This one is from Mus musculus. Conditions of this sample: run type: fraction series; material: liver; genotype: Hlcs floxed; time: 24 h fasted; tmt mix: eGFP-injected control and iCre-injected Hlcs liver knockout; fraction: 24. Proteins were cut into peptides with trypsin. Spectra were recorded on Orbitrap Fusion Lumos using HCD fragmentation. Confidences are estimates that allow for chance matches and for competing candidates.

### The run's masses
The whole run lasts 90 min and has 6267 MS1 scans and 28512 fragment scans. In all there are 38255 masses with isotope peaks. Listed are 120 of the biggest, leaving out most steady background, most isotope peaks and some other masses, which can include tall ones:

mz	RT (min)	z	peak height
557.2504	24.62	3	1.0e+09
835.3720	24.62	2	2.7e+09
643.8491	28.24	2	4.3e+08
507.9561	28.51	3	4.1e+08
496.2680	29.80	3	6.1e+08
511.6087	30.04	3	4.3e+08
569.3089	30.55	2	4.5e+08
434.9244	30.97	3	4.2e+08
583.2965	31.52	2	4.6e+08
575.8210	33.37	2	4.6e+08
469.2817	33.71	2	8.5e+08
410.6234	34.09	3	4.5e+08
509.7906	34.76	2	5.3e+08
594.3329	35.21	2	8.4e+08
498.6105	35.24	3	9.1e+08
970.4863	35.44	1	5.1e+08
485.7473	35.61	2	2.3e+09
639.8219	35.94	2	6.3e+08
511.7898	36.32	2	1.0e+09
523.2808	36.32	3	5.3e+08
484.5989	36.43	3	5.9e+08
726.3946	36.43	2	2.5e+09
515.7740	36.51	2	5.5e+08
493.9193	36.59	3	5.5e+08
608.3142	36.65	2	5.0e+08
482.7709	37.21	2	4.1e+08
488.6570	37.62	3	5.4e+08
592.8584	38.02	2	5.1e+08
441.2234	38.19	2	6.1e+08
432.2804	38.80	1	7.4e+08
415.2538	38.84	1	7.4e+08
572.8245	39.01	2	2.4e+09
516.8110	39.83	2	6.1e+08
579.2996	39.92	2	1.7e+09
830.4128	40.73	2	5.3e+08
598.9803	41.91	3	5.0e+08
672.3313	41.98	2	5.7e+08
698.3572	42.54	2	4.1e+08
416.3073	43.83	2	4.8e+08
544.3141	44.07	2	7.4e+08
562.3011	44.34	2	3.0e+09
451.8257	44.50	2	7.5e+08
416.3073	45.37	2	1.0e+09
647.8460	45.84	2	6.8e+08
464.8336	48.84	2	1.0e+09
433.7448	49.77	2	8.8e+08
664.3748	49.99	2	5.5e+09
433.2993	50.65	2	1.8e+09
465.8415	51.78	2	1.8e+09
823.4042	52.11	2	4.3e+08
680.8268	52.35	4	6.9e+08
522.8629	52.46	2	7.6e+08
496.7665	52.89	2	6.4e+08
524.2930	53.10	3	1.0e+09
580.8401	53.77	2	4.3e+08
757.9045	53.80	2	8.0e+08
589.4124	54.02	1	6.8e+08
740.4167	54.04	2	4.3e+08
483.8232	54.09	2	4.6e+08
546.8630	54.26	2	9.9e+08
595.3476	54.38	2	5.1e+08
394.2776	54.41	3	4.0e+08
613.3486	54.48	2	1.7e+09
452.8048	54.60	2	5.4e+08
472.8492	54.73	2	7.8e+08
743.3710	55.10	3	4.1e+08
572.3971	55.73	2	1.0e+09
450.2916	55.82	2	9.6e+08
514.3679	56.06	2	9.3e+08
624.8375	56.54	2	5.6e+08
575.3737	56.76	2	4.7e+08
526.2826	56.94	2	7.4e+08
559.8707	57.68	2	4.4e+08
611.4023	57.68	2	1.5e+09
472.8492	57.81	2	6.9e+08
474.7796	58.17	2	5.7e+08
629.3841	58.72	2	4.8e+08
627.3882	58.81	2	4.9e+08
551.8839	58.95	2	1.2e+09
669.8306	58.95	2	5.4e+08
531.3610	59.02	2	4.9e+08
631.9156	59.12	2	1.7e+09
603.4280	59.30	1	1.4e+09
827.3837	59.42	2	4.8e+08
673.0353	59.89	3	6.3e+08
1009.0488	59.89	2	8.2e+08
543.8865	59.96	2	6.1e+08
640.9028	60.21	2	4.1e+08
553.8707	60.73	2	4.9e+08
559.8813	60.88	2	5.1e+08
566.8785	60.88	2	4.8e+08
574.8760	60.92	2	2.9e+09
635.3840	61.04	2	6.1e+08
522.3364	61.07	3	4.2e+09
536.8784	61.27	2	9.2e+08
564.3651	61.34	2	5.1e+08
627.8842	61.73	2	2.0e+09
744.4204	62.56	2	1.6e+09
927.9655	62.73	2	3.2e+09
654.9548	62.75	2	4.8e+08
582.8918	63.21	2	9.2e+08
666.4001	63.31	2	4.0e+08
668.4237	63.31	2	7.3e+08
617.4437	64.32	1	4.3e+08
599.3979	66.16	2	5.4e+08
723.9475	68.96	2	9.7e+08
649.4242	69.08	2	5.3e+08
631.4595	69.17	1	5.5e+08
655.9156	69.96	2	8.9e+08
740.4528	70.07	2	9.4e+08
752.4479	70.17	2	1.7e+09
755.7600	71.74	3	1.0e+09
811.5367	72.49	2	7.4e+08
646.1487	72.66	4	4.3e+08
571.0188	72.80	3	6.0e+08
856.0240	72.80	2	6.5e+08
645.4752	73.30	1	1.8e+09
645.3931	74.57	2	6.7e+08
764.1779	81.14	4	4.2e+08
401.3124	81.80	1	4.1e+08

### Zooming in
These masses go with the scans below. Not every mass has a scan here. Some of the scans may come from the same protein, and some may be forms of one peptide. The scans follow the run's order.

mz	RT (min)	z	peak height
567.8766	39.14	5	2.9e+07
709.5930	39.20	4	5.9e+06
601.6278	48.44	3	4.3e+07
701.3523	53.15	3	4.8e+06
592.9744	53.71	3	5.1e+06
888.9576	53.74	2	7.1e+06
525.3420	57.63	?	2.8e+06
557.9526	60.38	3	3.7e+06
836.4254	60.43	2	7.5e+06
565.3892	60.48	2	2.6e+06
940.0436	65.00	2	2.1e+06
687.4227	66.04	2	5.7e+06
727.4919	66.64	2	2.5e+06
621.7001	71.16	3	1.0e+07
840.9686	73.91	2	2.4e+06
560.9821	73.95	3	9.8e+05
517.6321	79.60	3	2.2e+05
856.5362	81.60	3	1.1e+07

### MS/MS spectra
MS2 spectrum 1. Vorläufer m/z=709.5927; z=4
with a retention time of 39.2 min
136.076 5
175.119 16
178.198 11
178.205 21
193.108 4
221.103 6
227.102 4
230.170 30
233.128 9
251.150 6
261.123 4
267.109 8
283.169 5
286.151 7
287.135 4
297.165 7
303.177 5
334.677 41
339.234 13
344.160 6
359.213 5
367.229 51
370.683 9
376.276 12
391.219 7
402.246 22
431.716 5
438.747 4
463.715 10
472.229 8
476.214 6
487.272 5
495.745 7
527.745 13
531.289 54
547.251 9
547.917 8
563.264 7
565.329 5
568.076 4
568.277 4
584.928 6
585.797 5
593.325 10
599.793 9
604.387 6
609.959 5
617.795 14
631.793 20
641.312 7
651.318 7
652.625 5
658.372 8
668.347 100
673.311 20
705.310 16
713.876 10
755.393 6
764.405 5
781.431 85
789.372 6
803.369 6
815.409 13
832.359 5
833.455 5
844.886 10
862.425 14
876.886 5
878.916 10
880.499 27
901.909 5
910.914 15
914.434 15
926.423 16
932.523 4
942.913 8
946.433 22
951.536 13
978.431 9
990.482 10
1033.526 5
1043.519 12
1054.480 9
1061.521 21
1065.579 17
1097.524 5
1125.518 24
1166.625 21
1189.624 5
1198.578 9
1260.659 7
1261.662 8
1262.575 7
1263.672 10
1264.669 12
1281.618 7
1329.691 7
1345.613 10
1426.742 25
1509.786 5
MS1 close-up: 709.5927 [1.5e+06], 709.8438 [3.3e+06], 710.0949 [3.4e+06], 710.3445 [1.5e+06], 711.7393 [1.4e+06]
Fragment matches: 175.119: y1 +R | 303.177: y2 +Q | 402.246: y3 +V | 531.289: y4 +E | 668.347: y5 +H | 334.677: y5(2+) | 781.431: y6 +I | 391.219: y6(2+) | 880.499: y7 +V | 951.536: y8 +A | 1065.579: y9 +N | 1166.625: y10 +T | 1329.691: y11 +Y | 1426.742: y12 +P | 713.876: y12(2+) | 367.229: b1 +(tmt)-H | 593.325: b3 +PE | 297.165: b3(2+) | 370.683: b4(2+) +M(ox) | 926.423: b6 +AD | 463.715: b6(2+) | 1054.480: b7 +Q | 527.745: b7(2+) | 1125.518: b8 +A | 563.264: b8(2+) | 1262.575: b9 +H | 631.793: b9(2+) | 705.310: b10(2+) +M(ox) | 942.913: b14(2+) | 978.431: b15(2+) +A | 652.625: b15(3+) | 286.151: y2-17 | 651.318: y5-17 | 764.405: y6-17 | 1509.786: y13-64 | 862.425: b6-64 | 990.482: b7-64 | 1061.521: b8-64 | 1198.578: b9-64 | 1345.613: b10-64 | 876.886: b13-18(2+) | 339.234: a1 | 565.329: a3 | 1097.524: a8 | 227.102: internal PE | 233.128: internal PY-28 | 251.150: internal IH | 261.123: internal PY | 267.109: internal HE | 287.135: internal TNA | 476.214: internal PYTN | 547.251: internal PYTNA | 136.076: imm. Y | 230.170: intact tag
Peptide: (tmt)-HPEM(ox)ADQAHM(ox)PYTNAVIHEVQR - very high, 99%
Source protein: Cytochrome P450 2D9 (Cyp2d9, P11714)
Probable second peptide in the scan: (tmt)-EQVNDLDK(tmt)/2 at m/z 709.90, with 376.276: y1 | 487.272: b2 | 604.387: y3 | 815.409: b5 | 833.455: y5 | 932.523: y6 | 1043.519: b7

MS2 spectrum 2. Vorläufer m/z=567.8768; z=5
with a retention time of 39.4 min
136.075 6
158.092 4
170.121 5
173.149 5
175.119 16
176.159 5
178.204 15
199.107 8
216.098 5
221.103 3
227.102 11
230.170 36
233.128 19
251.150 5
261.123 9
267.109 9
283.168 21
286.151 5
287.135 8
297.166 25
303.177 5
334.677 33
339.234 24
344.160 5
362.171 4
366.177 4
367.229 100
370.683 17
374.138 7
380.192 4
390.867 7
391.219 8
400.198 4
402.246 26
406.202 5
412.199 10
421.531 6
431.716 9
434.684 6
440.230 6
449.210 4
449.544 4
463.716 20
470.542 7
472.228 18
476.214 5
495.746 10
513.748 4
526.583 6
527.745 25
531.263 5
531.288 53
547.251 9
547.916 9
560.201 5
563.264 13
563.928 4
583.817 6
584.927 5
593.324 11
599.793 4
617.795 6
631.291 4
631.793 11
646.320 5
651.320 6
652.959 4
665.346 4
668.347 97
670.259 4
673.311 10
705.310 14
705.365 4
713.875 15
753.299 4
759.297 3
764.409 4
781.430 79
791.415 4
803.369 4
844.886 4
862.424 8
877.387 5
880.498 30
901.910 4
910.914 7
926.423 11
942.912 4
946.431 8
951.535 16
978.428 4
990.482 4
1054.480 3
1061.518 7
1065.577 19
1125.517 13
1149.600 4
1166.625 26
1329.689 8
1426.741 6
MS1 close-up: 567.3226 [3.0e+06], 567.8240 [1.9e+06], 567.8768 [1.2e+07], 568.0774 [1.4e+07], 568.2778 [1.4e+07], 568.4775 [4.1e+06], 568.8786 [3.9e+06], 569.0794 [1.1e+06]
The same neutral mass as scan 1, in a different charge state and at about the same time. Recurring here: scan 1's y6(2+), y7, y8, y9, y10, y11, y12 and y12(2+).
Fragment matches: 175.119: y1 +R | 303.177: y2 +Q | 402.246: y3 +V | 531.288: y4 +E | 668.347: y5 +H | 334.677: y5(2+) | 781.430: y6 +I | 391.219: y6(2+) | 880.498: y7 +V | 951.535: y8 +A | 1065.577: y9 +N | 1166.625: y10 +T | 583.817: y10(2+) | 1329.689: y11 +Y | 665.346: y11(2+) | 1426.741: y12 +P | 713.875: y12(2+) | 367.229: b1 +(tmt)-H | 593.324: b3 +PE | 297.166: b3(2+) | 370.683: b4(2+) +M(ox) | 406.202: b5(2+) +A | 926.423: b6 +D | 463.716: b6(2+) | 1054.480: b7 +Q | 527.745: b7(2+) | 1125.517: b8 +A | 563.264: b8(2+) | 631.793: b9(2+) +H | 421.531: b9(3+) | 705.310: b10(2+) +M(ox) | 470.542: b10(3+) | 942.912: b14(2+) | 978.428: b15(2+) +A | 158.092: y1-17 | 286.151: y2-17 | 651.320: y5-17 | 764.409: y6-17 | 1149.600: y10-17 | 705.365: y12-17(2+) | 862.424: b6-64 | 990.482: b7-64 | 1061.518: b8-64 | 877.387: b13-17(2+) | 339.234: a1 | 199.107: internal PE-28 | 216.098: internal TN | 227.102: internal PE | 233.128: internal PY-28 | 251.150: internal IH | 261.123: internal PY | 267.109: internal HE | 287.135: internal TNA | 344.160: internal PYT-18 | 362.171: internal PYT | 366.177: internal HEV | 374.138: internal PEM(ox) | 380.192: internal IHE | 476.214: internal PYTN | 547.251: internal PYTNA | 560.201: internal PEM(ox)AD | 646.320: internal PYTNAV | 136.075: imm. Y | 230.170: intact tag
Peptide: (tmt)-HPEM(ox)ADQAHM(ox)PYTNAVIHEVQR - very high, 99%
Source protein: Cytochrome P450 2D9 (Cyp2d9, P11714)

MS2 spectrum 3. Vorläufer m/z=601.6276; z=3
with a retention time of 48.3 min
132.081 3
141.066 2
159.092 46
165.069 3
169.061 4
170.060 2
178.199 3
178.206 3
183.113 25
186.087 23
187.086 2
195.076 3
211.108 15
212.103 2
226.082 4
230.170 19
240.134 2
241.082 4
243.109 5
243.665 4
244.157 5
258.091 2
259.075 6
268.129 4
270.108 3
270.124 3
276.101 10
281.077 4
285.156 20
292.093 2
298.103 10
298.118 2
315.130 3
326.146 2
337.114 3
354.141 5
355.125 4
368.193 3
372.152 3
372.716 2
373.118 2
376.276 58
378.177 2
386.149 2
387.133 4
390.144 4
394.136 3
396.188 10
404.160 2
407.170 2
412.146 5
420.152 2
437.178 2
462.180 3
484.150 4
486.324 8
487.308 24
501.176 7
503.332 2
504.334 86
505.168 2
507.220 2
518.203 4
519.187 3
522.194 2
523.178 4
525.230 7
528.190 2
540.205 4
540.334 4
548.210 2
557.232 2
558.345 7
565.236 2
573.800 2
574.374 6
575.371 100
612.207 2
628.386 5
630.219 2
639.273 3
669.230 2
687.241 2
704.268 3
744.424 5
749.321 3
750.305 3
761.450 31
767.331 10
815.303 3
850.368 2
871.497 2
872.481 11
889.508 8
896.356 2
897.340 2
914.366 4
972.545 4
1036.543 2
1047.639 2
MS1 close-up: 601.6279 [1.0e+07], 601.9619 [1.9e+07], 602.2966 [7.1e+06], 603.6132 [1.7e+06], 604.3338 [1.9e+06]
Fragment matches: no assignments
Peptide: no confident match

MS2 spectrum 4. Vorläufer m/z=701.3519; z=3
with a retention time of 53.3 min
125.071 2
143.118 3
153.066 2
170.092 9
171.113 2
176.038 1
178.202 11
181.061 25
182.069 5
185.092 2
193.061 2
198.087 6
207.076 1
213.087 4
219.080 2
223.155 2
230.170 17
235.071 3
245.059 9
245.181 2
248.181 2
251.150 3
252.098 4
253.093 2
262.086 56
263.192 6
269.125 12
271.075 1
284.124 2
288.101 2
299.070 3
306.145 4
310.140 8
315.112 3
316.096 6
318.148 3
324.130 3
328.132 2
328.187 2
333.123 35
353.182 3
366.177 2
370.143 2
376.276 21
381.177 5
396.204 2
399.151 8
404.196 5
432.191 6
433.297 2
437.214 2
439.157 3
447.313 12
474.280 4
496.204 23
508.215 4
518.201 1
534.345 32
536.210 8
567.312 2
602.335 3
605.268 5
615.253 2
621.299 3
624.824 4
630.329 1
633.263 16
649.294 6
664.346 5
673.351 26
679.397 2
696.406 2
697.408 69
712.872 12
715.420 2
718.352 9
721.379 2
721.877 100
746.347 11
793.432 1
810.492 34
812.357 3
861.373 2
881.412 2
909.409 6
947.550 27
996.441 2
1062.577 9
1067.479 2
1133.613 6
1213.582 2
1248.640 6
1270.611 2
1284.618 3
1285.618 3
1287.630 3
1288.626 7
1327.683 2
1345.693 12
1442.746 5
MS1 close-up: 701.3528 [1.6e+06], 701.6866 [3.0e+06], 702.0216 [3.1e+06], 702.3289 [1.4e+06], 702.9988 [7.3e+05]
Fragment matches: 376.276: y1 +K(tmt) | 447.313: y2 +A | 534.345: y3 +S | 697.408: y4 +Y | 810.492: y5 +L | 947.550: y6 +H | 474.280: y6(2+) | 1062.577: y7 +D | 1133.613: y8 +A | 567.312: y8(2+) | 1248.640: y9 +D | 624.824: y9(2+) | 1345.693: y10 +P | 673.351: y10(2+) | 1442.746: y11 +P | 721.877: y11(2+) | 262.086: b2 +NM(ox) | 333.123: b3 +A | 432.191: b4 +V | 679.397: y4-18 | 1327.683: y10-18 | 664.346: y10-18(2+) | 712.872: y11-18(2+) | 198.087: b2-64 | 245.059: b2-17 | 269.125: b3-64 | 315.112: b3-18 | 316.096: b3-17 | 404.196: a4 | 143.118: internal AV-28 | 171.113: internal AV | 185.092: internal DP-28 | 213.087: internal DP | 219.080: internal M(ox)A | 223.155: internal HL-28 | 251.150: internal HL | 253.093: internal DH | 284.124: internal PDA | 310.140: internal DPP | 318.148: internal M(ox)AV | 324.130: internal ADH | 328.187: internal VLD | 366.177: internal DHL | 381.177: internal PPDA | 399.151: internal PDAD | 437.214: internal ADHL | 439.157: internal DADH | 496.204: internal PPDAD | 536.210: internal PDADH | 633.263: internal PPDADH | 649.294: internal PDADHL | 230.170: intact tag
Peptide: NM(ox)AVLDPPDADHLYSAK(tmt) - very high, 99%
Source protein: Cell division cycle and apoptosis regulator protein 1 (Ccar1, Q8CH18)

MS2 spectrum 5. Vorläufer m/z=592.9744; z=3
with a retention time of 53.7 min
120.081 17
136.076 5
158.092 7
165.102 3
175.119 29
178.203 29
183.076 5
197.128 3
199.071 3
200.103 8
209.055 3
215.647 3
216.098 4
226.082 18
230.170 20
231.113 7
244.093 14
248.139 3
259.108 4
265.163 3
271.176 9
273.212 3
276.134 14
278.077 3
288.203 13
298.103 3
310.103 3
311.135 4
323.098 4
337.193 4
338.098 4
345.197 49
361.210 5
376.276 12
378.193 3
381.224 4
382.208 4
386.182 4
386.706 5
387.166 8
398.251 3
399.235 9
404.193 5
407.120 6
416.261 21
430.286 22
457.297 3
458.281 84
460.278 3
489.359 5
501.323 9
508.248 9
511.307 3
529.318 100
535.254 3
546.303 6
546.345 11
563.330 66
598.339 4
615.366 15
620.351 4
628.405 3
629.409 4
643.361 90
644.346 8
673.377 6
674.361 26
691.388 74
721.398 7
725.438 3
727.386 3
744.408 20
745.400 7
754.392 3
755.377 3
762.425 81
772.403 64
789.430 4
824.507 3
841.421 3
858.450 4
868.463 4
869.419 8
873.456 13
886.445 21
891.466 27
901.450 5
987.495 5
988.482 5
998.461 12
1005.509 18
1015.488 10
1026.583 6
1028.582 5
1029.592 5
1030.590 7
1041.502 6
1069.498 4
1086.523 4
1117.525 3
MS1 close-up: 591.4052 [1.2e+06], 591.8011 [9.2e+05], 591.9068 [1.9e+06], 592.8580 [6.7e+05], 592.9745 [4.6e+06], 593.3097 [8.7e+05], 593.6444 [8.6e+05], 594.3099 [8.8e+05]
Fragment matches: 175.119: y1 +R | 288.203: y2 +I | 416.261: y3 +Q | 563.330: y4 +F | 691.388: y5 +Q | 762.425: y6 +A | 891.466: y7 +E | 1005.509: y8 +N | 345.197: b1 +(tmt)-D | 458.281: b2 +I | 529.318: b3 +A | 643.361: b4 +N | 772.403: b5 +E | 886.445: b6 +N | 1015.488: b7 +E | 1086.523: b8 +A | 158.092: y1-17 | 271.176: y2-17 | 398.251: y3-18 | 399.235: y3-17 | 546.303: y4-17 | 674.361: y5-17 | 745.400: y6-17 | 873.456: y7-18 | 987.495: y8-18 | 988.482: y8-17 | 1117.525: y9-17 | 511.307: b3-18 | 754.392: b5-18 | 755.377: b5-17 | 869.419: b6-17 | 998.461: b7-17 | 1069.498: b8-17 | 430.286: a2 | 501.323: a3 | 615.366: a4 | 744.408: a5 | 858.450: a6 | 200.103: internal AQ | 216.098: internal NE-28 | 226.082: internal NE-18 | 244.093: internal NE | 248.139: internal QF-28 | 276.134: internal QF | 404.193: internal QFQ | 120.081: imm. F | 230.170: intact tag
Peptide: (tmt)-DIANENEAQFQIR - very high, 99%
Source protein: AP-1 complex subunit beta-1 (Ap1b1, O35643)

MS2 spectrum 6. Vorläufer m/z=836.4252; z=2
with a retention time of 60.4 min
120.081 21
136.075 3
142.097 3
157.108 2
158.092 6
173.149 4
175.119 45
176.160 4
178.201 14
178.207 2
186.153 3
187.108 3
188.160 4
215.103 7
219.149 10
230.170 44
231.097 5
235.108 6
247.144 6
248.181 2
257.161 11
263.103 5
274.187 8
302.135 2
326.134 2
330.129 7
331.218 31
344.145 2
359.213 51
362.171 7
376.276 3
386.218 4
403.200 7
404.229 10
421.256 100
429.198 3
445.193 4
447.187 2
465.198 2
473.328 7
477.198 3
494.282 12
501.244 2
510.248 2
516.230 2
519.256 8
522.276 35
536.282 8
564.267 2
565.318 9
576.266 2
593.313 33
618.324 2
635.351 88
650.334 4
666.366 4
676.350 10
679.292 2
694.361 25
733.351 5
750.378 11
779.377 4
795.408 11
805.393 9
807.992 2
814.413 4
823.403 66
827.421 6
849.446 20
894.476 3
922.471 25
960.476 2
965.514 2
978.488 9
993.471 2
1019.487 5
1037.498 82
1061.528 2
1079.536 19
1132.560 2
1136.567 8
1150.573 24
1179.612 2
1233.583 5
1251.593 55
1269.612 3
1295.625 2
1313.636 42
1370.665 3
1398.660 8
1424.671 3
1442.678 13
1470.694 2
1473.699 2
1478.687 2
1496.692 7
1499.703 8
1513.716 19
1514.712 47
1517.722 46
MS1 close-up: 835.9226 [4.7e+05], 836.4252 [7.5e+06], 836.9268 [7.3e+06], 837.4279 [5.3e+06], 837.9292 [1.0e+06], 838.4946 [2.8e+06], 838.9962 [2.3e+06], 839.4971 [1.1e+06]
Fragment matches: 175.119: y1 +R | 274.187: y2 +V | 421.256: y3 +F | 536.282: y4 +D | 635.351: y5 +V | 750.378: y6 +D | 849.446: y7 +V | 978.488: y8 +E | 1079.536: y9 +T | 1150.573: y10 +A | 1313.636: y11 +Y | 359.213: b1 +(tmt)-E | 522.276: b2 +Y | 593.313: b3 +A | 694.361: b4 +T | 823.403: b5 +E | 922.471: b6 +V | 1037.498: b7 +D | 1136.567: b8 +V | 1251.593: b9 +D | 1398.660: b10 +F | 157.108: y1-18 | 158.092: y1-17 | 257.161: y2-17 | 404.229: y3-17 | 519.256: y4-17 | 618.324: y5-17 | 733.351: y6-17 | 960.476: y8-18 | 1061.528: y9-18 | 1132.560: y10-18 | 1295.625: y11-18 | 676.350: b4-18 | 805.393: b5-18 | 1019.487: b7-18 | 1233.583: b9-18 | 331.218: a1 | 494.282: a2 | 565.318: a3 | 666.366: a4 | 795.408: a5 | 894.476: a6 | 1370.665: a10 | 827.421: precursor-18(2+) | 187.108: internal VD-28 | 215.103: internal VD | 219.149: internal FV-28 | 231.097: internal TE | 235.108: internal YA | 247.144: internal FV | 263.103: internal DF | 302.135: internal ATE | 326.134: internal EVD-18 | 330.129: internal DVD | 344.145: internal EVD | 362.171: internal VDF | 429.198: internal VDVD | 445.193: internal TEVD | 465.198: internal YATE | 477.198: internal DVDF | 120.081: imm. F | 136.075: imm. Y | 230.170: intact tag
Peptide: (tmt)-EYATEVDVDFVR - very high, 99%
Source protein: AP-1 complex subunit beta-1 (Ap1b1, O35643) (or a close relative)

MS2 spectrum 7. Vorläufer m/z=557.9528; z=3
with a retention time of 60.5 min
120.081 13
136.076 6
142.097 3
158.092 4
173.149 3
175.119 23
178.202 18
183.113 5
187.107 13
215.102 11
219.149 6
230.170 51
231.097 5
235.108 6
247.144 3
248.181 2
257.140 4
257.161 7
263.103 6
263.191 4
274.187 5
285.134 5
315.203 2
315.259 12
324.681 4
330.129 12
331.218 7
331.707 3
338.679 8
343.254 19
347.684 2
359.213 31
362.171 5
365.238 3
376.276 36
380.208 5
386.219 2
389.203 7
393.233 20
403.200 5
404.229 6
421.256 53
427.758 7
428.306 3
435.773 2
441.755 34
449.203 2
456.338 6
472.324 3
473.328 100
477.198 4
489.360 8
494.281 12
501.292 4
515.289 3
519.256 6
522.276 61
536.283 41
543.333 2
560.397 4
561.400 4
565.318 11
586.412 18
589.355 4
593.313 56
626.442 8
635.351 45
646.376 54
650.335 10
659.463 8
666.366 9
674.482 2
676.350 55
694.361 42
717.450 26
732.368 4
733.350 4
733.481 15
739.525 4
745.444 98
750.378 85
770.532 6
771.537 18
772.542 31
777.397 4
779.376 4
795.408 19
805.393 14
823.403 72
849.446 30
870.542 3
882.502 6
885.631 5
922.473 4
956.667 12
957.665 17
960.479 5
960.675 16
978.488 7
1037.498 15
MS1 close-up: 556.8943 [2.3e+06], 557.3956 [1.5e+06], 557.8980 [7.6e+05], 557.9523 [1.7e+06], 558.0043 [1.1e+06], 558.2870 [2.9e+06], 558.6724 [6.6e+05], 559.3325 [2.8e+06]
Same neutral mass as scan 6, in a different charge state and at about the same time. The peaks in common include scan 6's y1, y2, y3, y4, y5, y6, y7 and y8.
Fragment matches: 175.119: y1 +R | 274.187: y2 +V | 421.256: y3 +F | 536.283: y4 +D | 635.351: y5 +V | 750.378: y6 +D | 849.446: y7 +V | 978.488: y8 +E | 359.213: b1 +(tmt)-E | 522.276: b2 +Y | 593.313: b3 +A | 694.361: b4 +T | 823.403: b5 +E | 922.473: b6 +V | 1037.498: b7 +D | 158.092: y1-17 | 257.161: y2-17 | 404.229: y3-17 | 519.256: y4-17 | 732.368: y6-18 | 733.350: y6-17 | 960.479: y8-18 | 676.350: b4-18 | 805.393: b5-18 | 331.218: a1 | 494.281: a2 | 565.318: a3 | 666.366: a4 | 795.408: a5 | 187.107: internal VD-28 | 215.102: internal VD | 219.149: internal FV-28 | 231.097: internal TE | 235.108: internal YA | 247.144: internal FV | 263.103: internal DF | 330.129: internal DVD | 362.171: internal VDF | 477.198: internal DVDF | 120.081: imm. F | 136.076: imm. Y | 230.170: intact tag
Peptide: (tmt)-EYATEVDVDFVR - very high, 99%
Source protein: AP-1 complex subunit beta-1 (Ap1b1, O35643) (or a close relative)

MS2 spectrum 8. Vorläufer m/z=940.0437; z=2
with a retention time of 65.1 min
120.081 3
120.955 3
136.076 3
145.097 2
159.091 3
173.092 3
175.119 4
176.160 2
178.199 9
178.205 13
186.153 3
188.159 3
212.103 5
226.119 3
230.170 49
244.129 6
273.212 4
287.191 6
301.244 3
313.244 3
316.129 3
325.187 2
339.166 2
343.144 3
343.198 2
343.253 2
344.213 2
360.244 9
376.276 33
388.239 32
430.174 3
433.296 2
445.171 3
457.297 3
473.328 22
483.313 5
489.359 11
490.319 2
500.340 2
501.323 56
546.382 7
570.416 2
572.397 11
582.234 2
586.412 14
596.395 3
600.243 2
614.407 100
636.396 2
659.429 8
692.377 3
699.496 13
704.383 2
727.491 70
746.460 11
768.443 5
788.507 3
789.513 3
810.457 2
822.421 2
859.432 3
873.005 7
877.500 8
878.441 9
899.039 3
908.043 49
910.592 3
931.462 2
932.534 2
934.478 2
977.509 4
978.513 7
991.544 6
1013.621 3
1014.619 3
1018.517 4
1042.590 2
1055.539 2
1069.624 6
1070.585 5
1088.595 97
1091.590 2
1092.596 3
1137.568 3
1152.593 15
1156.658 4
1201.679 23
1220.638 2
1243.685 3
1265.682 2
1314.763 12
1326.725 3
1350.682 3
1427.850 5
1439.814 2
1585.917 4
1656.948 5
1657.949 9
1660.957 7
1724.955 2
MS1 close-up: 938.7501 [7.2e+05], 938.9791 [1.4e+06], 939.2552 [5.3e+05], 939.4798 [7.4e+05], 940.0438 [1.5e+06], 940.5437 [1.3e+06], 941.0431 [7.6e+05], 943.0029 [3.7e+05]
Fragment matches: 376.276: y1 +K(tmt) | 489.359: y2 +L | 636.396: y3 +M(ox) | 810.457: y5 +SS | 1055.539: y7 +NM | 1152.593: y8 +P | 1265.682: y9 +L | 287.191: b1 +(tmt)-G | 388.239: b2 +T | 501.323: b3 +I | 614.407: b4 +L | 727.491: b5 +L | 1069.624: b8 +PNM | 1156.658: b9 +S | 1243.685: b10 +S | 572.397: y3-64 | 659.429: y4-64 | 746.460: y5-64 | 877.500: y6-64 | 991.544: y7-64 | 1088.595: y8-64 | 1201.679: y9-64 | 1314.763: y10-64 | 1427.850: y11-64 | 483.313: b3-18 | 596.395: b4-18 | 1326.725: b11-64 | 1439.814: b12-64 | 360.244: a2 | 473.328: a3 | 586.412: a4 | 699.496: a5 | 908.043: precursor-64(2+) | 212.103: internal PN | 325.187: internal LPN | 343.144: internal PNM | 430.174: internal PNMS | 230.170: intact tag
Peptide: (tmt)-GTILLPNMSSM(ox)LK(tmt) - moderate, 80%; else (tmt)-GTILIPNMSSM(ox)LK(tmt) - very low, 15%
The sequence fits with Ile and with Leu.
Source protein: Cytochrome P450 2D9 (Cyp2d9, P11714)

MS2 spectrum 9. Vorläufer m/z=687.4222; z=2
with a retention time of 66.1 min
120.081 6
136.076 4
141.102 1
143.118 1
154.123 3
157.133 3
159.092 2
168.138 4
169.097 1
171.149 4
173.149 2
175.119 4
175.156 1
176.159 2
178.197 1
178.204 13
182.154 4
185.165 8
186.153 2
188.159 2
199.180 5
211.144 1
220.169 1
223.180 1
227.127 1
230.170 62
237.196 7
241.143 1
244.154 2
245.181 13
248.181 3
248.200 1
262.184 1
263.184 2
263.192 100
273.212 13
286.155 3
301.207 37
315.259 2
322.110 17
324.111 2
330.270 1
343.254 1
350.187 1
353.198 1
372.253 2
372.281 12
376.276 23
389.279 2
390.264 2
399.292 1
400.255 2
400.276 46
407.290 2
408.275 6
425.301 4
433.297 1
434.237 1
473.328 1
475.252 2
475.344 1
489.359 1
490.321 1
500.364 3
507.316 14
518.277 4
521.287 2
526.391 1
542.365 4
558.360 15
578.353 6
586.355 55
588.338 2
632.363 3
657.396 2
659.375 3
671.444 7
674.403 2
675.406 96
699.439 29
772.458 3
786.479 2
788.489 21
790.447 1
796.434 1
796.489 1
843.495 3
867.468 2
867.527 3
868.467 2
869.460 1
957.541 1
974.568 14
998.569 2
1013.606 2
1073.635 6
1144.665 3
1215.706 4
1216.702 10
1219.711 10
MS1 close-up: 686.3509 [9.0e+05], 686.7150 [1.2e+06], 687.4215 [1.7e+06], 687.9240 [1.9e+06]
Fragment matches: 376.276: y1 +K(tmt) | 507.316: y2 +M | 578.353: y3 +A | 675.406: y4 +P | 788.489: y5 +L | 974.568: y6 +W | 1073.635: y7 +V | 301.207: b1 +(tmt)-A | 400.276: b2 +V | 586.355: b3 +W | 699.439: b4 +L | 796.489: b5 +P | 867.527: b6 +A | 998.569: b7 +M | 657.396: y4-18 | 957.541: y6-17 | 273.212: a1 | 372.281: a2 | 558.360: a3 | 671.444: a4 | 141.102: internal PA-28 | 169.097: internal PA | 211.144: internal LP | 286.155: internal VW | 159.092: imm. W | 230.170: intact tag
Peptide: (tmt)-AVWLPAMK(tmt) - very high, 99%
Source protein: AP-1 complex subunit beta-1 (Ap1b1, O35643)

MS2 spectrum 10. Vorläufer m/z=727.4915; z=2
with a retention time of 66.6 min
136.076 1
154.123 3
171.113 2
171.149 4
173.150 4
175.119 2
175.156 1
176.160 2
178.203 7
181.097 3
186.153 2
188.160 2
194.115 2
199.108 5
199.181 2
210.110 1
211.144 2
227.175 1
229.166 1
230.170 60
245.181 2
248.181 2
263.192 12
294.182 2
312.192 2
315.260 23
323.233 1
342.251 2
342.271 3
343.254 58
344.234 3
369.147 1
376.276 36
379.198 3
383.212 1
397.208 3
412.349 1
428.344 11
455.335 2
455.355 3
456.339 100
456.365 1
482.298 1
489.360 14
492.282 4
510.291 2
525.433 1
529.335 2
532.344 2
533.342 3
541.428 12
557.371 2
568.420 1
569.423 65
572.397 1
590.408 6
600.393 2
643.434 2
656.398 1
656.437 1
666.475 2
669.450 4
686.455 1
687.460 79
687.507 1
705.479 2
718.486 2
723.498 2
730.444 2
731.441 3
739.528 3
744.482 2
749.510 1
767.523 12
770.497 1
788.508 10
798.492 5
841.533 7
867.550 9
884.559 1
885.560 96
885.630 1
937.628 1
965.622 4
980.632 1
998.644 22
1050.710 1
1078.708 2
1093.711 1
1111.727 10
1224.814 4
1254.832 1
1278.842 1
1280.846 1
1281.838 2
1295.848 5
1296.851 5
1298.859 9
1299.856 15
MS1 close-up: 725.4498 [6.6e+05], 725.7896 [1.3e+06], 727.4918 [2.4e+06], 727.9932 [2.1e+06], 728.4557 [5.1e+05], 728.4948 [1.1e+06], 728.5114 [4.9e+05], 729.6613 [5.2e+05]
Fragment matches: 376.276: y1 +K(tmt) | 489.360: y2 +I | 590.408: y3 +T | 687.460: y4 +P | 344.234: y4(2+) | 788.508: y5 +T | 885.560: y6 +P | 998.644: y7 +L | 1111.727: y8 +L | 343.254: b1 +(tmt)-L | 456.339: b2 +L | 569.423: b3 +L | 666.475: b4 +P | 767.523: b5 +T | 965.622: b7 +PT | 1078.708: b8 +I | 572.397: y3-18 | 669.450: y4-18 | 770.497: y5-18 | 867.550: y6-18 | 980.632: y7-18 | 1093.711: y8-18 | 749.510: b5-18 | 315.260: a1 | 428.344: a2 | 541.428: a3 | 739.528: a5 | 937.628: a7 | 1050.710: a8 | 718.486: precursor-18(2+) | 171.113: internal PT-28 | 181.097: internal PT-18 | 199.108: internal PT | 199.181: internal LL-28 | 211.144: internal LP | 227.175: internal LL | 294.182: internal LPT-18 | 312.192: internal LPT | 397.208: internal PTPT | 510.291: internal PTPTI | 230.170: intact tag
Peptide: (tmt)-LLLPTPTIK(tmt) - very high, 99%
Source protein: Cell division cycle and apoptosis regulator protein 1 (Ccar1, Q8CH18)

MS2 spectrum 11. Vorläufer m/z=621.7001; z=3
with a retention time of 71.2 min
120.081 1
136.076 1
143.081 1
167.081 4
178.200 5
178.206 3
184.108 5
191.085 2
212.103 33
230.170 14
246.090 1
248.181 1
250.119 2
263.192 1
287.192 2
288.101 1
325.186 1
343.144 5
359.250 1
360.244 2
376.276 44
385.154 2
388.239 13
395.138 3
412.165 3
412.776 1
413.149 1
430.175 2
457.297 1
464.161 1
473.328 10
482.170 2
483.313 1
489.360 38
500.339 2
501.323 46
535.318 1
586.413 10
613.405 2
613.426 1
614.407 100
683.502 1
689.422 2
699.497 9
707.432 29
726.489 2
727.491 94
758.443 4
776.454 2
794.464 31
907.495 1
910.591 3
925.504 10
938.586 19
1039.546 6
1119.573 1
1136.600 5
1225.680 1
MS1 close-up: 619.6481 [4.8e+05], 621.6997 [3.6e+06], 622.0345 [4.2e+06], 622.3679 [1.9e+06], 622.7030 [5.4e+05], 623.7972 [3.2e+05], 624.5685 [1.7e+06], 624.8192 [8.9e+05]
Fragment matches: 376.276: y1 +K(tmt) | 489.360: y2 +L | 707.432: y4 +SM | 794.464: y5 +S | 925.504: y6 +M | 1039.546: y7 +N | 1136.600: y8 +P | 287.192: b1 +(tmt)-G | 388.239: b2 +T | 501.323: b3 +I | 614.407: b4 +L | 727.491: b5 +L | 938.586: b7 +PN | 359.250: y1-17 | 689.422: y4-18 | 776.454: y5-18 | 907.495: y6-18 | 1119.573: y8-17 | 483.313: b3-18 | 1225.680: b10-18 | 360.244: a2 | 473.328: a3 | 586.413: a4 | 699.497: a5 | 910.591: a7 | 184.108: internal PN-28 | 212.103: internal PN | 246.090: internal NM | 325.186: internal LPN | 343.144: internal PNM | 430.175: internal PNMS | 230.170: intact tag
Peptide: (tmt)-GTILLPNMSSMLK(tmt) - moderate, 80%; else (tmt)-GTILIPNMSSMLK(tmt) - very low, 15%
The sequence fits with Ile and with Leu.
Source protein: Cytochrome P450 2D9 (Cyp2d9, P11714)

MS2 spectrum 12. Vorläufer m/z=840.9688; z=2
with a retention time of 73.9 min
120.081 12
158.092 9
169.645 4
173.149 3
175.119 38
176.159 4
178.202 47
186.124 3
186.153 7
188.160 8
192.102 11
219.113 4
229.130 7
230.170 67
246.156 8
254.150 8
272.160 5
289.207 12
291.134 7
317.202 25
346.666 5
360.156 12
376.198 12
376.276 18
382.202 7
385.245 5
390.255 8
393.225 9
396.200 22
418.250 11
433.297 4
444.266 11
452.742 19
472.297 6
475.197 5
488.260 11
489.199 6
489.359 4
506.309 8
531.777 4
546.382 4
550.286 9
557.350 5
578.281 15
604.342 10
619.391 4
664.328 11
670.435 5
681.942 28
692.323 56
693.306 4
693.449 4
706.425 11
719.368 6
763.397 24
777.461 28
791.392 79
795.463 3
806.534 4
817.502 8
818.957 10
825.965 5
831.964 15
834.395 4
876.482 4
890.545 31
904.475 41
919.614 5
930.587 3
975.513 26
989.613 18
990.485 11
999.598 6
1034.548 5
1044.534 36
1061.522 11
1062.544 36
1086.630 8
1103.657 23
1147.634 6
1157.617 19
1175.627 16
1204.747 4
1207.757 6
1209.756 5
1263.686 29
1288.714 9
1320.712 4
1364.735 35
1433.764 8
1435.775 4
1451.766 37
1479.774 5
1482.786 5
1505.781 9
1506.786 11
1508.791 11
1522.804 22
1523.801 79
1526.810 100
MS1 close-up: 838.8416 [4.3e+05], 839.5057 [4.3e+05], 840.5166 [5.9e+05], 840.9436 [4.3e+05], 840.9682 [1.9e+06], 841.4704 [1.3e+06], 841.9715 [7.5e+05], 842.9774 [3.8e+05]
Fragment matches: 175.119: y1 +R | 246.156: y2 +A | 393.225: y3 +F | 506.309: y4 +I | 619.391: y5 +L | 706.425: y6 +S | 777.461: y7 +A | 890.545: y8 +I | 989.613: y9 +V | 1103.657: y10 +N | 1263.686: y11 +C(cam) | 1364.735: y12 +T | 317.202: b1 +(tmt)-S | 418.250: b2 +T | 578.281: b3 +C(cam) | 692.323: b4 +N | 791.392: b5 +V | 904.475: b6 +I | 975.513: b7 +A | 1062.544: b8 +S | 1175.627: b9 +L | 1288.714: b10 +I | 1435.775: b11 +F | 158.092: y1-17 | 229.130: y2-17 | 376.198: y3-17 | 1086.630: y10-17 | 1044.534: b8-18 | 1157.617: b9-18 | 289.207: a1 | 390.255: a2 | 550.286: a3 | 664.328: a4 | 763.397: a5 | 876.482: a6 | 1034.548: a8 | 1147.634: a9 | 831.964: precursor-18(2+) | 219.113: internal FA | 254.150: internal IAS-18 | 272.160: internal IAS | 385.245: internal IASL | 475.197: internal TC(cam)NV | 120.081: imm. F | 230.170: intact tag
Peptide: (tmt)-STC(cam)NVIASLIFAR - very high, 99%
Source protein: Cytochrome P450 2D9 (Cyp2d9, P11714)

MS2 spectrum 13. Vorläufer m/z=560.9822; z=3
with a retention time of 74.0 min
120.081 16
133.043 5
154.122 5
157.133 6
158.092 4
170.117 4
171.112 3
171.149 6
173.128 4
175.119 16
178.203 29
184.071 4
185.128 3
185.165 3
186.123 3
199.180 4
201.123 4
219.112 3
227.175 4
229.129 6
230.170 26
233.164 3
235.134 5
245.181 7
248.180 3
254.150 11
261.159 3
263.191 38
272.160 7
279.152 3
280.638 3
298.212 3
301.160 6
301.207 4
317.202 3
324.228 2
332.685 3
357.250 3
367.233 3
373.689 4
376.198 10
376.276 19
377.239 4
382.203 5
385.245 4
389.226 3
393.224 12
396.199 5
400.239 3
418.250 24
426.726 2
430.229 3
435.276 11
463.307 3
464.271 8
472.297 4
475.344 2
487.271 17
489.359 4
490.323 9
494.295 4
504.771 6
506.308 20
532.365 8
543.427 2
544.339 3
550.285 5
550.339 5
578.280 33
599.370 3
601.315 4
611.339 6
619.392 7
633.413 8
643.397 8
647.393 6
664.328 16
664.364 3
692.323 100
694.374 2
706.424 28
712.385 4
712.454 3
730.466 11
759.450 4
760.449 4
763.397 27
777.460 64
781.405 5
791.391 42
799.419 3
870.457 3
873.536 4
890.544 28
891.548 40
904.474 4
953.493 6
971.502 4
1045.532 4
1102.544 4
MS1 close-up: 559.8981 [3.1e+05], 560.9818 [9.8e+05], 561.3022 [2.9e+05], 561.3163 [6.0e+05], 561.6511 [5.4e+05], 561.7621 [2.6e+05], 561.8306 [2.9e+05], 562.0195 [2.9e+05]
The same neutral mass as scan 12, in a different charge state and at about the same time. Recurring here: that scan's b6, y1, y3, y4, y5, y6, y7 and y8.
Fragment matches: 175.119: y1 +R | 393.224: y3 +FA | 506.308: y4 +I | 619.392: y5 +L | 706.424: y6 +S | 777.460: y7 +A | 890.544: y8 +I | 317.202: b1 +(tmt)-S | 418.250: b2 +T | 578.280: b3 +C(cam) | 692.323: b4 +N | 791.391: b5 +V | 904.474: b6 +I | 158.092: y1-17 | 229.129: y2-17 | 376.198: y3-17 | 759.450: y7-18 | 400.239: b2-18 | 550.285: a3 | 664.328: a4 | 763.397: a5 | 157.133: internal IA-28 | 173.128: internal SL-28 | 185.128: internal IA | 199.180: internal LI-28 | 201.123: internal SL | 219.112: internal FA | 227.175: internal LI | 233.164: internal IF-28 | 254.150: internal IAS-18 | 261.159: internal IF | 272.160: internal IAS | 385.245: internal IASL | 120.081: imm. F | 133.043: imm. C(cam) | 230.170: intact tag
Peptide: (tmt)-STC(cam)NVIASLIFAR - very high, 99%
Source protein: Cytochrome P450 2D9 (Cyp2d9, P11714)

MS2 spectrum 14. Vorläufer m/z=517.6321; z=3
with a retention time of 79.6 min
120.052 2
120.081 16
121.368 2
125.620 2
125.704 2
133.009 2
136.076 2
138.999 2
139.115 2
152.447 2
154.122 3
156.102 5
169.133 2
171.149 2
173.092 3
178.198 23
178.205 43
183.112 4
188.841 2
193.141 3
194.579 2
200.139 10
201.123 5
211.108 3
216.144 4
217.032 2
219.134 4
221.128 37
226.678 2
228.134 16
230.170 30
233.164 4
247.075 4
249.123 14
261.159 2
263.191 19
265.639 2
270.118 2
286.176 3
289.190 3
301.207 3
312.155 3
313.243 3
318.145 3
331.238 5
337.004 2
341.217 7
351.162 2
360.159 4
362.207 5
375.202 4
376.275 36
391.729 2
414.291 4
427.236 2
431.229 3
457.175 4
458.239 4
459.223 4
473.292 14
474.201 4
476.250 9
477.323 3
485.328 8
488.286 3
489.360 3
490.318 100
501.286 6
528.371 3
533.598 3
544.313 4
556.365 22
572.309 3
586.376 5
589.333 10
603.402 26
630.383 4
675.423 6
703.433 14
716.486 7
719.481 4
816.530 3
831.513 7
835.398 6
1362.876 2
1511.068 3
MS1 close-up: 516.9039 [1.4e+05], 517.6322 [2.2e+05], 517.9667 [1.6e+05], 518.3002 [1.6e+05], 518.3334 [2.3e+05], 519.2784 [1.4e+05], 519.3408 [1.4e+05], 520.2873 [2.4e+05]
Fragment matches: 376.275: y1 +K(tmt) | 490.318: y2 +N | 603.402: y3 +L | 716.486: y4 +L | 831.513: y5 +D | 249.123: b2 +TF | 362.207: b3 +L | 476.250: b4 +N | 589.333: b5 +L | 835.398: b7 +MD | 473.292: y2-17 | 586.376: y3-17 | 458.239: b4-18 | 459.223: b4-17 | 572.309: b5-17 | 221.128: a2 | 200.139: internal LN-28 | 228.134: internal LN | 233.164: internal FL-28 | 247.075: internal MD | 261.159: internal FL | 341.217: internal LNL | 360.159: internal LMD | 375.202: internal FLN | 474.201: internal NLMD | 488.286: internal FLNL | 120.081: imm. F | 230.170: intact tag
Peptide: TFLNLMDLLNK(tmt) - very high, 99%
Source protein: Cytochrome P450 2C44 (Cyp2c23, E9Q5K4)

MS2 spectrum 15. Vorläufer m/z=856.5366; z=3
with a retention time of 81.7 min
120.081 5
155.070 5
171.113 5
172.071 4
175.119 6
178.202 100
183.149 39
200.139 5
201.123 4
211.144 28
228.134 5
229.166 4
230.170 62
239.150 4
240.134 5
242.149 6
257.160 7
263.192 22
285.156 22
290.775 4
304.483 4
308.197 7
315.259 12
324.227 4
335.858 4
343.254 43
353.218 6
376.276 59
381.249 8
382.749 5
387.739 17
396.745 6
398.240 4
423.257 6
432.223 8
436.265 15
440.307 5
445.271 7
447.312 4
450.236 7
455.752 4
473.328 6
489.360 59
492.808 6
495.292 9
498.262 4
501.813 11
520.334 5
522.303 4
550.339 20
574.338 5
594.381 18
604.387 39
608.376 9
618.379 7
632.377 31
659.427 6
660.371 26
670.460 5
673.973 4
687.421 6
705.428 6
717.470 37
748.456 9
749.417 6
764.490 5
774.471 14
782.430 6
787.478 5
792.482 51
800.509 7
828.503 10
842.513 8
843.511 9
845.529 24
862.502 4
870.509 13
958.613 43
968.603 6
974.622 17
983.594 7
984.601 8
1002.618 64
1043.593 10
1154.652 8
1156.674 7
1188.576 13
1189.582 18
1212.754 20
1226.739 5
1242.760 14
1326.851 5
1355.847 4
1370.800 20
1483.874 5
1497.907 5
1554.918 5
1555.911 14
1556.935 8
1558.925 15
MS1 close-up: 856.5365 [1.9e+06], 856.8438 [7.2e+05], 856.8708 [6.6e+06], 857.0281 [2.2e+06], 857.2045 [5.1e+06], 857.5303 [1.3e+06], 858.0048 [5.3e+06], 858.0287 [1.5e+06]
Fragment matches: 376.276: y1 +K(tmt) | 489.360: y2 +L | 604.387: y3 +D | 717.470: y4 +L | 845.529: y5 +Q | 958.613: y6 +L | 1242.760: y9 +GNI | 1355.847: y10 +I | 343.254: b1 +(tmt)-L | 440.307: b2 +P | 594.381: b4 +PG | 792.482: b6 +PT | 1002.618: b8 +PL | 1212.754: b10 +PI | 828.503: y5-17 | 774.471: b6-18 | 984.601: b8-18 | 315.259: a1 | 764.490: a6 | 974.622: a8 | 285.156: internal IGN | 308.197: internal PLP | 324.227: internal LPI | 381.249: internal PIIG | 398.240: internal IIGN | 450.236: internal PPGPT | 495.292: internal PIIGN | 608.376: internal PIIGNI | 230.170: intact tag
Peptide: (tmt)-LPPGPTPLPIIGNILQLDLK(tmt) - very high, 99%
Source protein: Cytochrome P450 2C44 (Cyp2c23, E9Q5K4)

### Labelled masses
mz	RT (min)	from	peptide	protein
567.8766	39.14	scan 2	(tmt)-HPEM(ox)ADQAHM(ox)PYTNAVIHEVQR	Cyp2d9
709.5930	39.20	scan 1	(tmt)-HPEM(ox)ADQAHM(ox)PYTNAVIHEVQR	Cyp2d9
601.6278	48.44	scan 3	unlabelled	-
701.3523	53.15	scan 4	NM(ox)AVLDPPDADHLYSAK(tmt)	Ccar1
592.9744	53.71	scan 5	(tmt)-DIANENEAQFQIR	Ap1b1
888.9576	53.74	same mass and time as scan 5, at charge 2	(tmt)-DIANENEAQFQIR	Ap1b1
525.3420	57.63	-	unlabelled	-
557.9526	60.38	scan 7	(tmt)-EYATEVDVDFVR	Ap1b1 (or a close relative)
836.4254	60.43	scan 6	(tmt)-EYATEVDVDFVR	Ap1b1 (or a close relative)
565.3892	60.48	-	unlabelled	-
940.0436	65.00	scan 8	(tmt)-GTILLPNMSSM(ox)LK(tmt) (I or L uncertain)	Cyp2d9
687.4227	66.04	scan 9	(tmt)-AVWLPAMK(tmt)	Ap1b1
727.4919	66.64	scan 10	(tmt)-LLLPTPTIK(tmt)	Ccar1
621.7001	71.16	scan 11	(tmt)-GTILLPNMSSMLK(tmt) (I or L uncertain)	Cyp2d9
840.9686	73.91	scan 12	(tmt)-STC(cam)NVIASLIFAR	Cyp2d9
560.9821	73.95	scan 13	(tmt)-STC(cam)NVIASLIFAR	Cyp2d9
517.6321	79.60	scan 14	TFLNLMDLLNK(tmt)	Cyp2c23
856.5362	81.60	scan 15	(tmt)-LPPGPTPLPIIGNILQLDLK(tmt)	Cyp2c23

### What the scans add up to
- Scans 1, 2, 8, 11, 12 and 13: 3 peptides of Cytochrome P450 2D9 (Cyp2d9, P11714). These scans cover residues 184-196, 347-368 and 395-407 of its 504 residues.
- Scans 4 and 10: 2 peptides of Cell division cycle and apoptosis regulator protein 1 (Ccar1, Q8CH18). These scans cover residues 429-445 and 1000-1008 of its 1146 residues.
- Scans 5, 6, 7 and 9: 3 peptides of AP-1 complex subunit beta-1 (Ap1b1, O35643). These scans cover residues 360-371, 718-725 and 849-861 of its 943 residues. 1 of the peptides could also come from a close relative.
- Scans 14 and 15: 2 peptides of Cytochrome P450 2C44 (Cyp2c23, E9Q5K4). These scans cover residues 33-52 and 197-207 of its 494 residues.